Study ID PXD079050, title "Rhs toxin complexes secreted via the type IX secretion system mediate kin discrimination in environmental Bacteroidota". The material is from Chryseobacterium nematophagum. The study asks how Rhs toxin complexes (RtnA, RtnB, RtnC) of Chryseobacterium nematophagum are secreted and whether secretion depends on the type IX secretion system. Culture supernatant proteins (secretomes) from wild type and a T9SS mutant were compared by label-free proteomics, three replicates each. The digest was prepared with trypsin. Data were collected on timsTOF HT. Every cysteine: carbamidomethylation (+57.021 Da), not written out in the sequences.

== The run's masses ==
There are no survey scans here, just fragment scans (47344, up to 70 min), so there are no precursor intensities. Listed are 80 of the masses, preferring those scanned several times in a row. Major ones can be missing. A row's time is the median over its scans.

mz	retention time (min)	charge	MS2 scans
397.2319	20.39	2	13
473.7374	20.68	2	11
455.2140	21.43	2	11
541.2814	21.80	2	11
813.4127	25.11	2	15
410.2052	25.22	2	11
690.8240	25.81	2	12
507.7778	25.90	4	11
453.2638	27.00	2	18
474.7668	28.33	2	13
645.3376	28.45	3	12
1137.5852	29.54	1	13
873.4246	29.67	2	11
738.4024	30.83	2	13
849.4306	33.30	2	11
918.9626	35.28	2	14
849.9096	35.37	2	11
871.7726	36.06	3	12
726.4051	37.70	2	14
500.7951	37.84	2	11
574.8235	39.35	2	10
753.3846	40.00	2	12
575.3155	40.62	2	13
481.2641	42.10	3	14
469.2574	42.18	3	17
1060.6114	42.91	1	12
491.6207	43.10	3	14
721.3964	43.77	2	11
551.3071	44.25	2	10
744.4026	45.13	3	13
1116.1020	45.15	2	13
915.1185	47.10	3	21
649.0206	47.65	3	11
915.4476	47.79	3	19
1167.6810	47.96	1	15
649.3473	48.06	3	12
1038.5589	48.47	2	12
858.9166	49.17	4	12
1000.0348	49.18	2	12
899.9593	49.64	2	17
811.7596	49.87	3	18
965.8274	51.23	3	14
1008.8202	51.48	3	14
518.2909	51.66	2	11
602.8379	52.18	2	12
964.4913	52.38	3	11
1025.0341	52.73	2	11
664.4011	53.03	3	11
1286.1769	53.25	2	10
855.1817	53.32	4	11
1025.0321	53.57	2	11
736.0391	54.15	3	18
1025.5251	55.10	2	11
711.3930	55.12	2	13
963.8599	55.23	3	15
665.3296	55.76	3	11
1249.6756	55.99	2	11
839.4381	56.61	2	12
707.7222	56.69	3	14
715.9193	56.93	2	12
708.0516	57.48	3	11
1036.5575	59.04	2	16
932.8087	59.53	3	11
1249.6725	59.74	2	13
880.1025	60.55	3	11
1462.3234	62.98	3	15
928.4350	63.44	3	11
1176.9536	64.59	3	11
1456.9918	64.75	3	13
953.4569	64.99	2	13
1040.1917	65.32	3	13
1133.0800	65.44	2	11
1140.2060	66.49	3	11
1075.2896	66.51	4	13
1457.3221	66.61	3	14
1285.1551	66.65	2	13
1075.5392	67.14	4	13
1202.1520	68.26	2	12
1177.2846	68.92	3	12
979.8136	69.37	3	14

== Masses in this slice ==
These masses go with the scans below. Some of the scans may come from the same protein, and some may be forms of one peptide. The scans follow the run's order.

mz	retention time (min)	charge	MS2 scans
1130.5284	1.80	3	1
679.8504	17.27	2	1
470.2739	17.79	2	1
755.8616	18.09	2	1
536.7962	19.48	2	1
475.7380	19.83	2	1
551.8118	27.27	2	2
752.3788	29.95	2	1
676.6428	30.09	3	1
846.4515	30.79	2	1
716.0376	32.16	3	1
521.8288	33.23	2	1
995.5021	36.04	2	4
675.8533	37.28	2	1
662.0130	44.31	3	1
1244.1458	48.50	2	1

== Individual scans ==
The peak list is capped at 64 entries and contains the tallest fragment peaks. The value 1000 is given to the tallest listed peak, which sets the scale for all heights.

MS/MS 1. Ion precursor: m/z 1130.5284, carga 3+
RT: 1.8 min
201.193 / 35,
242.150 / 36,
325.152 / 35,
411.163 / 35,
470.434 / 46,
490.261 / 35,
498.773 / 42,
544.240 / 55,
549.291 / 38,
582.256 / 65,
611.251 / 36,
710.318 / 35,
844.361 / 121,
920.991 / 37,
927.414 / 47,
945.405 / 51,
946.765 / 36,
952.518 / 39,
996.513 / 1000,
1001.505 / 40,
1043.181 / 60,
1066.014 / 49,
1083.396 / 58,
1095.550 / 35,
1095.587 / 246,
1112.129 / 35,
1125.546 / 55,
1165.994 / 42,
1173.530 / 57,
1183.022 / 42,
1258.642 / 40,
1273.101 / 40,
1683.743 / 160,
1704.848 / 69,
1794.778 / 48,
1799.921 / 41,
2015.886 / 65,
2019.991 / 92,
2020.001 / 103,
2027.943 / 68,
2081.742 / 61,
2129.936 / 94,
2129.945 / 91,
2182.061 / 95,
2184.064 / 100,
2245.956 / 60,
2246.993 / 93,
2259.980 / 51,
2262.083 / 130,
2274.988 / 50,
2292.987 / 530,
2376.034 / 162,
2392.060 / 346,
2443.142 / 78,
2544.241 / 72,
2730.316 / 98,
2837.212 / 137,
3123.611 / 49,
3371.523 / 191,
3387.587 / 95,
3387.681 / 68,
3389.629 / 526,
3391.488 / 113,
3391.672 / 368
Best hit: unknown
Seems to contain ions of: ETQNANWTNFYSNIQGFNYVPGYEYVLR (3+), giving b(5) 544.240, b(7) 844.361, b(8) 945.405, y(8) 996.513, y(9) 1095.587, y(10) 1258.642, b(14) 1683.743, y(14) 1704.848, b(17) 2015.886, b(18) 2129.936, y(18) 2182.061, b(19) 2292.987, b(20) 2392.060

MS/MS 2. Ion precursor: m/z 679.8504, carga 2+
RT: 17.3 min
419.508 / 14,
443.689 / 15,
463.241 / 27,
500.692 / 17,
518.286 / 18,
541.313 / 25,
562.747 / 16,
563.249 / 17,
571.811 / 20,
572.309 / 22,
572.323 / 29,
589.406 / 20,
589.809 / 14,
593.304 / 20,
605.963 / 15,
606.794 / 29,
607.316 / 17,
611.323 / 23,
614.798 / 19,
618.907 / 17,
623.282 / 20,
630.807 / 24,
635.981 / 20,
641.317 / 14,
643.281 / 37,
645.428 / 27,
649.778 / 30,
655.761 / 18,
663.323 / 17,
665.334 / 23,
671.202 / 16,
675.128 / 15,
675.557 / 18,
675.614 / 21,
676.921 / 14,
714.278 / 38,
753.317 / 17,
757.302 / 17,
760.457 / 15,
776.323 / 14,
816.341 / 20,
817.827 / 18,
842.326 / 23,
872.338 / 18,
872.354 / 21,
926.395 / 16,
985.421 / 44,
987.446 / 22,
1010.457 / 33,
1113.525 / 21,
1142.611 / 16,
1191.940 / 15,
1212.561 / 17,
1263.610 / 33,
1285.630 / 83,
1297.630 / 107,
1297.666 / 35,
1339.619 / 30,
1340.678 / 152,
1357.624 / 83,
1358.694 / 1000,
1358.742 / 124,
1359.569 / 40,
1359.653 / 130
Best hit: SEASSHDGTIKVK
Certainty: 90%
Protein: YceI family protein (D1632_13960, A0A3M7L7F7)
Peaks accounted for: {"p": 1358.694, "b(10)": 985.421, "b(7)": 714.278, "b(12)^2+": 606.794, "y(6)": 645.428, "y(11)^2+ M+1": 572.309, "b(11)": 1113.525, "y(11)^2+": 571.811, "b(9)": 872.338, "y(11)": 1142.611, "y(7)": 760.457}

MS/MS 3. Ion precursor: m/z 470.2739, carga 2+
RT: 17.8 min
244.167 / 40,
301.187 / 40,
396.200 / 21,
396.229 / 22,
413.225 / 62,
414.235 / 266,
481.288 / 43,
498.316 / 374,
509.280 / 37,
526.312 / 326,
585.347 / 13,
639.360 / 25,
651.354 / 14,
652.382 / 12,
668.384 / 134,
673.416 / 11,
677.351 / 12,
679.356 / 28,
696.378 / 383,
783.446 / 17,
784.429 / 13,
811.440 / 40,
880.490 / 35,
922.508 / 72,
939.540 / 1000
Best hit: not identified

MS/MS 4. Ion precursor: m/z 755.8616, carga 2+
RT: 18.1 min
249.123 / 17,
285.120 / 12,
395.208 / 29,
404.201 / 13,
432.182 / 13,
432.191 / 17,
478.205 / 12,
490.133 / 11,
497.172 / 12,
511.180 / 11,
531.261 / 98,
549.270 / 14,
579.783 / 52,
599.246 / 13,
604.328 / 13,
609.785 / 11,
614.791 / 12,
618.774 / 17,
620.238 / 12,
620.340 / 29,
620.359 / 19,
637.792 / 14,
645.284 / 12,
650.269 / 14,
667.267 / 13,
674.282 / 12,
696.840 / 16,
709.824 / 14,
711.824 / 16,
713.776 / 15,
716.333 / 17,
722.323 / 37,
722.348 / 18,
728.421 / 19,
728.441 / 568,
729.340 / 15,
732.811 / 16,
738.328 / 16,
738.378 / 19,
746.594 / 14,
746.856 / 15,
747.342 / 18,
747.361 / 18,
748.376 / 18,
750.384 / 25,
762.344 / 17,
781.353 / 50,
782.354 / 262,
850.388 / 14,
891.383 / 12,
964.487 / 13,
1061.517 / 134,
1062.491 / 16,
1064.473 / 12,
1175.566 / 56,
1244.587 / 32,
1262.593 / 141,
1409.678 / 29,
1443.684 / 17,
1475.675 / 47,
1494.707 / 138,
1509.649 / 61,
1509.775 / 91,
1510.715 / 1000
Best hit: TFSNPNTESTKER
Certainty: 99%
Protein: DUF255 domain-containing protein (D1632_15805, A0A3M7LAG2)
Peaks accounted for: {"p": 1510.715, "y(11)": 1262.593, "y(9)": 1061.517, "y(9)^2+": 531.261, "y(10)": 1175.566, "y(10)-NH3^2+": 579.783, "y(11)-H2O": 1244.587, "y(12)": 1409.678, "y(5)": 620.340, "p-NH3^2+": 747.342, "p-H2O^2+ M+1": 747.361, "b(7)": 762.344, "b(4)-H2O": 432.191, "b(2)": 249.123, "p-H2O^2+": 746.856, "y(8)": 964.487, "b(8)": 891.383}

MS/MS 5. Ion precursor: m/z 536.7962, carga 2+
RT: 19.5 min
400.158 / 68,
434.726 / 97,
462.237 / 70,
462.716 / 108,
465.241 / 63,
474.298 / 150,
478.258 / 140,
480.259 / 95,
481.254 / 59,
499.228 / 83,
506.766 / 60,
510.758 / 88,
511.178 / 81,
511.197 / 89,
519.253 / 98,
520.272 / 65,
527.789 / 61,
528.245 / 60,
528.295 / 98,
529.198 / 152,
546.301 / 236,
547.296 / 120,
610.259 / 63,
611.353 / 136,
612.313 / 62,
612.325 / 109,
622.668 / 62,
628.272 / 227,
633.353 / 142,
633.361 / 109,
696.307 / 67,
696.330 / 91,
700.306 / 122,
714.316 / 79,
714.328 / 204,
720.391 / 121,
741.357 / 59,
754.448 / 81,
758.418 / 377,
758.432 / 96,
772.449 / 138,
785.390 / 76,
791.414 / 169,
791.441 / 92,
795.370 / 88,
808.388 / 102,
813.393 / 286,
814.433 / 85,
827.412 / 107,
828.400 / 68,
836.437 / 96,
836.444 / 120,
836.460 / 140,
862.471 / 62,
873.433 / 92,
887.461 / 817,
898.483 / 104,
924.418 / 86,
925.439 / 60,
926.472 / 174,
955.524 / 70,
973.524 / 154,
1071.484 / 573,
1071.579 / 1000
Best hit: GKEFHDVIK
Certainty: 99%
Protein: Aspartate ammonia-lyase (aspA, A0A3M7L7V0)
Peaks accounted for: {"y(7)": 887.461, "y(6)": 758.418, "b(7)": 813.393, "b(8)": 926.472, "y(4)": 474.298, "y(5)": 611.353, "a(8)": 898.483, "b(7)-H2O": 795.370, "int(FHDV)": 499.228, "b(6)": 714.316, "a(7)": 785.390, "b(4)": 462.237, "b(6)-H2O": 696.307, "p-H2O^2+": 527.789}

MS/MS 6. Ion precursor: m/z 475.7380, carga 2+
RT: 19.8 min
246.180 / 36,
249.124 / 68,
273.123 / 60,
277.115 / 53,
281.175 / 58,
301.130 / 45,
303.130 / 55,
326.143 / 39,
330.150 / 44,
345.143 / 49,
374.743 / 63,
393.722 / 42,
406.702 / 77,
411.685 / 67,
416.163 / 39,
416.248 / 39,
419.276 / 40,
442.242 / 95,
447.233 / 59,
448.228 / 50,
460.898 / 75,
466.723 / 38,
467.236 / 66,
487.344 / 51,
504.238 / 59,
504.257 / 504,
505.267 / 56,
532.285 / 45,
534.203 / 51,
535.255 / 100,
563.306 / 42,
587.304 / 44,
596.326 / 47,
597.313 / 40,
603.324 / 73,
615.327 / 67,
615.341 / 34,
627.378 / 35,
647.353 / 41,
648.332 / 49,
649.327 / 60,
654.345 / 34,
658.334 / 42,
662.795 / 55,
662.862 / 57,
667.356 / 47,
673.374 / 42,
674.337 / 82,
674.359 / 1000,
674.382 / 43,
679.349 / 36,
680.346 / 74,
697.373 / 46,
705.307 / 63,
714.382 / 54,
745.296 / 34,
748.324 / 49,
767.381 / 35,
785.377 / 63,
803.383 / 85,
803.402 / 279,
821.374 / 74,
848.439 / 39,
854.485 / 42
Best hit: FEAVGSGQR
Certainty: 99%
Protein: TerD family protein (D1632_16020, A0A3M7LAJ8)
Peaks accounted for: {"y(7)": 674.359, "y(5)": 504.257, "y(8)": 803.402, "y(6)": 603.324, "a(2)": 249.124, "y(8)-H2O": 785.377, "y(4)": 447.233, "b(5)": 504.238, "b(2)": 277.115, "b(3)-H2O": 330.150}

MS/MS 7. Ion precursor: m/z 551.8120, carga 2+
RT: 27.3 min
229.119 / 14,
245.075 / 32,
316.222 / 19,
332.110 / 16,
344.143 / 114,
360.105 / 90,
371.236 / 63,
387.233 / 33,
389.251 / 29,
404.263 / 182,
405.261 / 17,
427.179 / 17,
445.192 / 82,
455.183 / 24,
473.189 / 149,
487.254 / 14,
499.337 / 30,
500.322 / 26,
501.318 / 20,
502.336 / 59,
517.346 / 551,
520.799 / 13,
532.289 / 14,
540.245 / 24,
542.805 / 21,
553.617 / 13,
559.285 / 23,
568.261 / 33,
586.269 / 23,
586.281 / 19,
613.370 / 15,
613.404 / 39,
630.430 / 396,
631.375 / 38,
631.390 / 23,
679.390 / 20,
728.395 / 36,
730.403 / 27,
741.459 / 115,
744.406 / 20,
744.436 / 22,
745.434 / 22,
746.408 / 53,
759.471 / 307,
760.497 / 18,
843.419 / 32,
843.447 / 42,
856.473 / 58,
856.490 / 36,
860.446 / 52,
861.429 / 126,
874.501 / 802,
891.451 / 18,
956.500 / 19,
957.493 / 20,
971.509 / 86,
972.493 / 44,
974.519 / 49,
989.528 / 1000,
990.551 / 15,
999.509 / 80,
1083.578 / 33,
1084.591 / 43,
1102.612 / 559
Best hit: DDIEIEKIK
Certainty: 50%
Other contenders: DIDEIEKIK - 35%
Two adjacent residues could be the other way round.
Protein: Uncharacterized protein (D1631_00100, A0A3M7TLW3), if the peptide is right
Peaks accounted for (top candidate): {"p": 1102.612, "y(4)": 517.346, "y(5)": 630.430, "y(6)": 759.471, "b(4)": 473.189, "y(6)-H2O": 741.459, "b(3)": 344.143, "y(6)-H2O^2+": 371.236, "y(5)-NH3": 613.404, "b(5)-H2O": 568.261, "b(7)": 843.419, "y(4)-H2O": 499.337, "b(4)-H2O": 455.183, "b(5)": 586.269, "p-H2O^2+": 542.805, "b(8)": 956.500}

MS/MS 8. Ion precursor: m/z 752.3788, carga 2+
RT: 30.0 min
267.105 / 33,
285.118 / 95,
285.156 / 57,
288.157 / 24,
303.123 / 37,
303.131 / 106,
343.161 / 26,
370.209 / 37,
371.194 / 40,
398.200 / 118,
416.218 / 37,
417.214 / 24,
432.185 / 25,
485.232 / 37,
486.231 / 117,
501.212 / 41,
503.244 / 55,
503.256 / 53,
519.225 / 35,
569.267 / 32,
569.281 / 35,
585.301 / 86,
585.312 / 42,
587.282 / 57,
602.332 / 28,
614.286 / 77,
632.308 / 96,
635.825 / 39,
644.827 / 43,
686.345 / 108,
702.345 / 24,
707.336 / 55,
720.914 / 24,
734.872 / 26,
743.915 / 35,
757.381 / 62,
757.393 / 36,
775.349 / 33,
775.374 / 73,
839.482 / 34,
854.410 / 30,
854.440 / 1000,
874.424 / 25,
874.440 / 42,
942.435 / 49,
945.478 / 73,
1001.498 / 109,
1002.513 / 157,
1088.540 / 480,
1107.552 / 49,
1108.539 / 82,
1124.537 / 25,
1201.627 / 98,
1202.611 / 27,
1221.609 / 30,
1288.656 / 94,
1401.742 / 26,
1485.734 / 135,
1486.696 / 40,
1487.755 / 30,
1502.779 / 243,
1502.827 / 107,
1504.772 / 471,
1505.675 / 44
Best hit: TNSISFPATVSHDK
Certainty: 99%
Protein: YceI family protein (D1632_13960, A0A3M7L7F7)
Peaks accounted for: {"y(8)": 854.440, "y(10)": 1088.540, "b(4)-H2O": 398.200, "y(4)": 486.231, "y(9)": 1001.498, "y(6)": 686.345, "b(3)": 303.131, "y(11)": 1201.627, "b(6)-H2O": 632.308, "b(3)-H2O": 285.118, "y(12)": 1288.656, "y(5)": 585.301, "y(7)": 757.381, "b(5)": 503.244, "y(12)^2+": 644.827, "y(12)-H2O^2+": 635.825, "b(4)": 416.218, "b(5)-H2O": 485.232, "int(FPAT)": 417.214, "int(SIS)": 288.157}

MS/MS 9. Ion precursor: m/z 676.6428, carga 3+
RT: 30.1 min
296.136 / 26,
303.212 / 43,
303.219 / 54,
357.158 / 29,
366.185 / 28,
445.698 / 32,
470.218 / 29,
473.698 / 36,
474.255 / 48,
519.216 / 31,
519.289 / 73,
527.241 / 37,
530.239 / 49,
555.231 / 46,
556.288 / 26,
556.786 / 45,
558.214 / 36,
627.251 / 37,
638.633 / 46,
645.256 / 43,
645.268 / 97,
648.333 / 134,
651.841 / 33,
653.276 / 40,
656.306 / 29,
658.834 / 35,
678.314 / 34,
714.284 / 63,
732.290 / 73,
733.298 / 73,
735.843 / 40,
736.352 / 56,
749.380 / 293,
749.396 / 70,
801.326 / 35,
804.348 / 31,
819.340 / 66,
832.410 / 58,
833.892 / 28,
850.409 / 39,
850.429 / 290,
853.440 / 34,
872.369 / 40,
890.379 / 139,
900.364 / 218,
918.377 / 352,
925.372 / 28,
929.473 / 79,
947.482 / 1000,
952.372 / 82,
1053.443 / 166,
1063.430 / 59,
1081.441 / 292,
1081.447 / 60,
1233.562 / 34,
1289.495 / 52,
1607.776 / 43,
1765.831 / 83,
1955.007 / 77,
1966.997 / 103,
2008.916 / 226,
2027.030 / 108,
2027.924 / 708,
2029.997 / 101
Best hit: DFTGHSSWYPTTETDKR
Certainty: 99%
Protein: Alpha-amylase (D1632_16095, A0A3M7LA46)
Peaks accounted for: {"y(8)": 947.482, "p": 2027.924, "b(8)": 918.377, "y(6)": 749.380, "b(9)": 1081.441, "y(7)": 850.429, "b(8)-H2O": 900.364, "a(9)": 1053.443, "a(8)": 890.379, "y(5)": 648.333, "b(6)": 645.268, "y(15)": 1765.831, "y(8)-H2O": 929.473, "y(4)": 519.289, "b(7)": 732.290, "b(7)-H2O": 714.284, "b(9)-H2O": 1063.430, "y(7)-H2O": 832.410, "y(2)": 303.212, "y(12)^2+": 735.843, "b(6)-H2O": 627.251, "y(6)-H2O^2+": 366.185, "int(TGH)": 296.136}

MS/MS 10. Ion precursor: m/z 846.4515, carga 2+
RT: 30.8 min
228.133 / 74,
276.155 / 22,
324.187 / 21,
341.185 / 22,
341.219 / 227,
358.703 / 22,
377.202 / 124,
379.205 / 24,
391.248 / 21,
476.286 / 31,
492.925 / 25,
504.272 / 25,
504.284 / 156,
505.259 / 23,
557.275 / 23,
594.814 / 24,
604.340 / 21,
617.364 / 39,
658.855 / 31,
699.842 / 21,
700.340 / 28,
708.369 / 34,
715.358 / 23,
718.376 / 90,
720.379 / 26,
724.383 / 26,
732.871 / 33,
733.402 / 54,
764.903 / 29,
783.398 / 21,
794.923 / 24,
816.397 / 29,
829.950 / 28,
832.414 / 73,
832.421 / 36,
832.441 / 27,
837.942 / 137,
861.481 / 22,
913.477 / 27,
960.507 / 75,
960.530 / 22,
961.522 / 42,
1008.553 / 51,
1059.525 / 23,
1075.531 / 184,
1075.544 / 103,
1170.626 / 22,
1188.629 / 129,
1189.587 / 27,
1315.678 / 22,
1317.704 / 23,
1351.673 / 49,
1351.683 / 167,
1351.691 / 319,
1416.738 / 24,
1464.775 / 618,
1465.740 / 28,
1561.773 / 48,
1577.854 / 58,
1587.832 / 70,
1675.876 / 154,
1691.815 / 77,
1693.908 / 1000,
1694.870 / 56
Best hit: NIIYLDKNNNITEK
Certainty: 99%
Protein: RHS repeat protein (D1632_08340, A0A3M7LBP5)
Peaks accounted for: {"y(12)": 1464.775, "b(3)": 341.219, "y(11)": 1351.683, "b(4)": 504.284, "p-NH3^2+": 837.942, "y(10)": 1188.629, "y(3)": 377.202, "y(9)": 1075.544, "y(6)": 718.376, "y(8)": 960.507, "b(2)": 228.133, "y(7)": 832.414, "y(13)": 1577.854, "b(5)": 617.364, "a(4)": 476.286, "y(12)-NH3^2+": 724.383, "y(10)^2+": 594.814, "b(12)": 1416.738, "b(6)-NH3": 715.358, "y(10)-H2O": 1170.626, "b(11)": 1315.678, "y(2)": 276.155, "b(3)-NH3": 324.187, "y(5)": 604.340}

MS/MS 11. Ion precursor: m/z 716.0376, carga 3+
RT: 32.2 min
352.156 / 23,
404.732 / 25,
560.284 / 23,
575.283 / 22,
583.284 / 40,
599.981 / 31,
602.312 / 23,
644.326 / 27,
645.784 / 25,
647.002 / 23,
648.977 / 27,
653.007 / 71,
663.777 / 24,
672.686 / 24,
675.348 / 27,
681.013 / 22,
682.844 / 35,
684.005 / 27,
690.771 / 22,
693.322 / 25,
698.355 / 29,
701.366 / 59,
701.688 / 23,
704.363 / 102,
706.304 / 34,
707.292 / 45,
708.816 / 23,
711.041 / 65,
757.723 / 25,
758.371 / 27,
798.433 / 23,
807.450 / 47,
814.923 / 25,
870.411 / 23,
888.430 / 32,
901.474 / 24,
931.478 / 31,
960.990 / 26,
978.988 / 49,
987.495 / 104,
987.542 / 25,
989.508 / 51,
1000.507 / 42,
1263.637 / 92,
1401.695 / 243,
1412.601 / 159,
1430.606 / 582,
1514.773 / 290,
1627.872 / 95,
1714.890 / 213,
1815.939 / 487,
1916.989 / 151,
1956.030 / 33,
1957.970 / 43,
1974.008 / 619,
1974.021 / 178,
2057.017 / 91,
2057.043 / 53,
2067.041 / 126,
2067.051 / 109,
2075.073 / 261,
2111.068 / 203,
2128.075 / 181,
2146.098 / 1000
Best hit: ATGTTSILHVDQDEYIARR
Certainty: 99%
Protein: Alpha-amylase (D1632_16095, A0A3M7LA46)
Peaks accounted for: {"p": 2146.098, "y(17)": 1974.008, "y(15)": 1815.939, "y(12)": 1514.773, "y(18)": 2075.073, "y(11)": 1401.695, "y(14)": 1714.890, "y(16)": 1916.989, "y(13)": 1627.872, "y(18)-H2O": 2057.043, "y(17)-NH3^2+": 978.988, "y(6)": 807.450, "y(9)^2+": 583.284}

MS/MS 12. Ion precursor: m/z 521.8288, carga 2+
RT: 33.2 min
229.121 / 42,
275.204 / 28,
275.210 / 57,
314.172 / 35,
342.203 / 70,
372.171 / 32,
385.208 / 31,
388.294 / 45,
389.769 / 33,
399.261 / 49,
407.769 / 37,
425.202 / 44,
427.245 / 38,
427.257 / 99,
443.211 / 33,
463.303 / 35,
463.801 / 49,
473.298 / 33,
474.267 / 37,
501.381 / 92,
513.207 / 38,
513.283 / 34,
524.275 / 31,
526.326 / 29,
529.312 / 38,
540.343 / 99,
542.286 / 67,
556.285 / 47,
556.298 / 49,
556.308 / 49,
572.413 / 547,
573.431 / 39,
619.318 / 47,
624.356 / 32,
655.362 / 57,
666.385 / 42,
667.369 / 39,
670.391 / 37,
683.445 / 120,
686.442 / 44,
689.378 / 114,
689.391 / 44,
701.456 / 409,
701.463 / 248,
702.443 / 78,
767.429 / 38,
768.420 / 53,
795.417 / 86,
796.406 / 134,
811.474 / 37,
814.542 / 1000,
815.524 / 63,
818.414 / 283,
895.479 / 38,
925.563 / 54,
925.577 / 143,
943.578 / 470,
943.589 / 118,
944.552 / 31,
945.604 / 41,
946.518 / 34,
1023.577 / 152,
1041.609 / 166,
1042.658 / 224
Best hit: VELEALIKK
Certainty: 99%
Protein: Alpha-amylase (D1632_16095, A0A3M7LA46)
Peaks accounted for: {"y(7)": 814.542, "y(5)": 572.413, "y(8)": 943.578, "y(6)": 701.456, "p": 1042.658, "y(8)-H2O": 925.577, "y(6)-H2O": 683.445, "int(LEAL)": 427.257, "y(4)": 501.381, "b(3)": 342.203, "b(5)": 542.286, "b(6)": 655.362, "y(2)": 275.210, "y(7)-NH3^2+": 399.261, "y(3)": 388.294, "b(2)": 229.121, "y(7)^2+": 407.769, "int(LEA)": 314.172, "b(5)-H2O": 524.275}

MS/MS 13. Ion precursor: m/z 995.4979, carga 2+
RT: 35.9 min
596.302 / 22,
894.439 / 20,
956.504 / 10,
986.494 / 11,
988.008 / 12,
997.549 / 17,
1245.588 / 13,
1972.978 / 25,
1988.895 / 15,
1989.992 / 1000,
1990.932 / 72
Best hit: ATGTTSILHVDQDEYIAR
Certainty: 60%
Protein: Alpha-amylase (D1632_16095, A0A3M7LA46), if the peptide is right
Peaks accounted for: {"p": 1989.992, "y(7)": 894.439, "y(10)": 1245.588, "p-H2O^2+": 986.494}

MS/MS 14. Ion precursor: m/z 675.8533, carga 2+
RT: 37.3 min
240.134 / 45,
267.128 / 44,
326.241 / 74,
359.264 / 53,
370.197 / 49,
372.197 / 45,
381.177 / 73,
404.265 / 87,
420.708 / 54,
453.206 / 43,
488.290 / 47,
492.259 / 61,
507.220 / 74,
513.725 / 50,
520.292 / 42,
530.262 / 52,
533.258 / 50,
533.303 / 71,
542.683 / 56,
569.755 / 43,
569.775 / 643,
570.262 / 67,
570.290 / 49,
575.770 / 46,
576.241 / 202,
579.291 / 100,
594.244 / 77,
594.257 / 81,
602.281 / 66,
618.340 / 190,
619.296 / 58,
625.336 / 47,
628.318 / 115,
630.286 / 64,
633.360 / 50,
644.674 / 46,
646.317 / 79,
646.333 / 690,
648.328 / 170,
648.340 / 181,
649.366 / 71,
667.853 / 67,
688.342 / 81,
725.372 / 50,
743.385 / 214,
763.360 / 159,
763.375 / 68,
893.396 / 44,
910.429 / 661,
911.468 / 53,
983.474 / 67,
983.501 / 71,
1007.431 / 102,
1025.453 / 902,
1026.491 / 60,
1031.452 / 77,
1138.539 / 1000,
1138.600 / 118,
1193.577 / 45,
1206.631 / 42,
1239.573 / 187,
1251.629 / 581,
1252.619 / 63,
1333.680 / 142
Best hit: VILDQYIMNGGK
Certainty: 90%
Protein: Gliding motility-associated ABC transporter substrate-binding protein GldG (gldG, A0A3M7LAV2)
Peaks accounted for: {"y(10)": 1138.539, "y(9)": 1025.453, "y(8)": 910.429, "y(10)^2+": 569.775, "y(11)": 1251.629, "y(9)-H2O": 1007.431, "b(3)": 326.241, "y(6)-NH3": 602.281, "y(8)-NH3": 893.396}

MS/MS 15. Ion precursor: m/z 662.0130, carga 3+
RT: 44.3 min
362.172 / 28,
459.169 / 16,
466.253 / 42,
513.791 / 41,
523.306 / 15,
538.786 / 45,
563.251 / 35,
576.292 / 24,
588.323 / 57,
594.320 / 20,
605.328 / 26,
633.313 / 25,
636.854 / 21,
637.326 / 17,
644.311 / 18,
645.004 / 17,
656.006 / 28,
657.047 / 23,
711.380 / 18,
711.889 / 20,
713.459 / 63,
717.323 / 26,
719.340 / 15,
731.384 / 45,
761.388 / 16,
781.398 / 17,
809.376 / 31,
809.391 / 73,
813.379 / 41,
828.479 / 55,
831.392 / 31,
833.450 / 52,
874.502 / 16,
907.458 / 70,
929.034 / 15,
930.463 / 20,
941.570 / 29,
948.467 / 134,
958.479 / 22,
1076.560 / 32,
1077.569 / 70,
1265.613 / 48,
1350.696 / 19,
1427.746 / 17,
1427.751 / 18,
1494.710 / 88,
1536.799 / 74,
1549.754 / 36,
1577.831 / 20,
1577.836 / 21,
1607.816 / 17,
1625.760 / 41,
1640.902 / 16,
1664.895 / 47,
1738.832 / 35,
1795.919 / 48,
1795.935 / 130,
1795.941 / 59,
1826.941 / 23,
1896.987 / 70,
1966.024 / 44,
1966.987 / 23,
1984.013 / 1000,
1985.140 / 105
Best hit: STMKDVFVKDDIDMLVK
Certainty: 99%
Protein: YceI family protein (D1632_13960, A0A3M7L7F7)
Peaks accounted for: {"p": 1984.013, "y(8)": 948.467, "y(15)": 1795.935, "b(13)": 1494.710, "y(13)": 1536.799, "b(7)": 809.391, "y(16)": 1896.987, "y(10)^2+": 588.323, "y(7)": 833.450, "y(14)": 1664.895, "y(9)^2+": 538.786, "b(14)": 1625.760, "b(14)^2+": 813.379, "b(5)": 563.251, "b(15)": 1738.832, "y(9)": 1076.560, "p-H2O^3+": 656.006, "int(DVF)": 362.172, "y(5)": 605.328, "b(10)^2+": 576.292, "y(8)-H2O": 930.463, "y(12)^2+": 711.380, "b(6)-H2O": 644.311}

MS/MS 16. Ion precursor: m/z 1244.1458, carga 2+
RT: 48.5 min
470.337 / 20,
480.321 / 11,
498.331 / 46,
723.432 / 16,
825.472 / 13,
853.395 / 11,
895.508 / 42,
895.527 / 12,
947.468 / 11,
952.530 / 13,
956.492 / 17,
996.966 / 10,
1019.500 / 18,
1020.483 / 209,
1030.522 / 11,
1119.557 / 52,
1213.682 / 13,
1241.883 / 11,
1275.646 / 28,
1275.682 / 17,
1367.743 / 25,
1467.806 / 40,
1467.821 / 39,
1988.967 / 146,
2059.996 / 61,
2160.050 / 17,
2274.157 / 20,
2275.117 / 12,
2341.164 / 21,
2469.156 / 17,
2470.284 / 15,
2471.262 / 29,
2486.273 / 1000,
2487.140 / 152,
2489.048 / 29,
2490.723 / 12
Best hit: unidentified

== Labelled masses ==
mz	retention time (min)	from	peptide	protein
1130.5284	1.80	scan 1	unassigned	-
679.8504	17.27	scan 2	SEASSHDGTIKVK	YceI family protein (A0A3M7L7F7)
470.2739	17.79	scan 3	unassigned	-
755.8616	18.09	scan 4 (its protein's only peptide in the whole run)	TFSNPNTESTKER	DUF255 domain-containing protein (A0A3M7LAG2) (rests on one peptide)
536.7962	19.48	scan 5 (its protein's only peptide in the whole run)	GKEFHDVIK	aspA (rests on one peptide)
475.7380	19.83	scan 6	FEAVGSGQR	TerD family protein (A0A3M7LAJ8)
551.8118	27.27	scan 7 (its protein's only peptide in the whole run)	DDIEIEKIK (uncertain)	Uncharacterized protein (A0A3M7TLW3), if the peptide is right (rests on one peptide)
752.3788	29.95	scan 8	TNSISFPATVSHDK	YceI family protein (A0A3M7L7F7)
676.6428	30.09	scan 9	DFTGHSSWYPTTETDKR	Alpha-amylase (A0A3M7LA46)
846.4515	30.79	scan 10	NIIYLDKNNNITEK	RHS repeat protein (A0A3M7LBP5)
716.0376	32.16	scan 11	ATGTTSILHVDQDEYIARR	Alpha-amylase (A0A3M7LA46)
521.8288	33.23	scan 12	VELEALIKK	Alpha-amylase (A0A3M7LA46)
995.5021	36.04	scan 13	ATGTTSILHVDQDEYIAR (uncertain)	Alpha-amylase (A0A3M7LA46), if the peptide is right
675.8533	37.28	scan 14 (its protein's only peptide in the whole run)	VILDQYIMNGGK	gldG (rests on one peptide)
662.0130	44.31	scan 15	STMKDVFVKDDIDMLVK	YceI family protein (A0A3M7L7F7)
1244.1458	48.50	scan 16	unassigned	-

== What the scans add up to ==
- Scans 2, 8 and 15: 3 peptides of YceI family protein (D1632_13960, A0A3M7L7F7). These scans cover residues 37-49, 132-145 and 168-184 of its 188 residues.
- Scans 9, 11 and 12: 3 peptides of Alpha-amylase (D1632_16095, A0A3M7LA46). These scans cover residues 148-156, 394-412 and 447-463 of its 480 residues. Scan 13 may belong here too.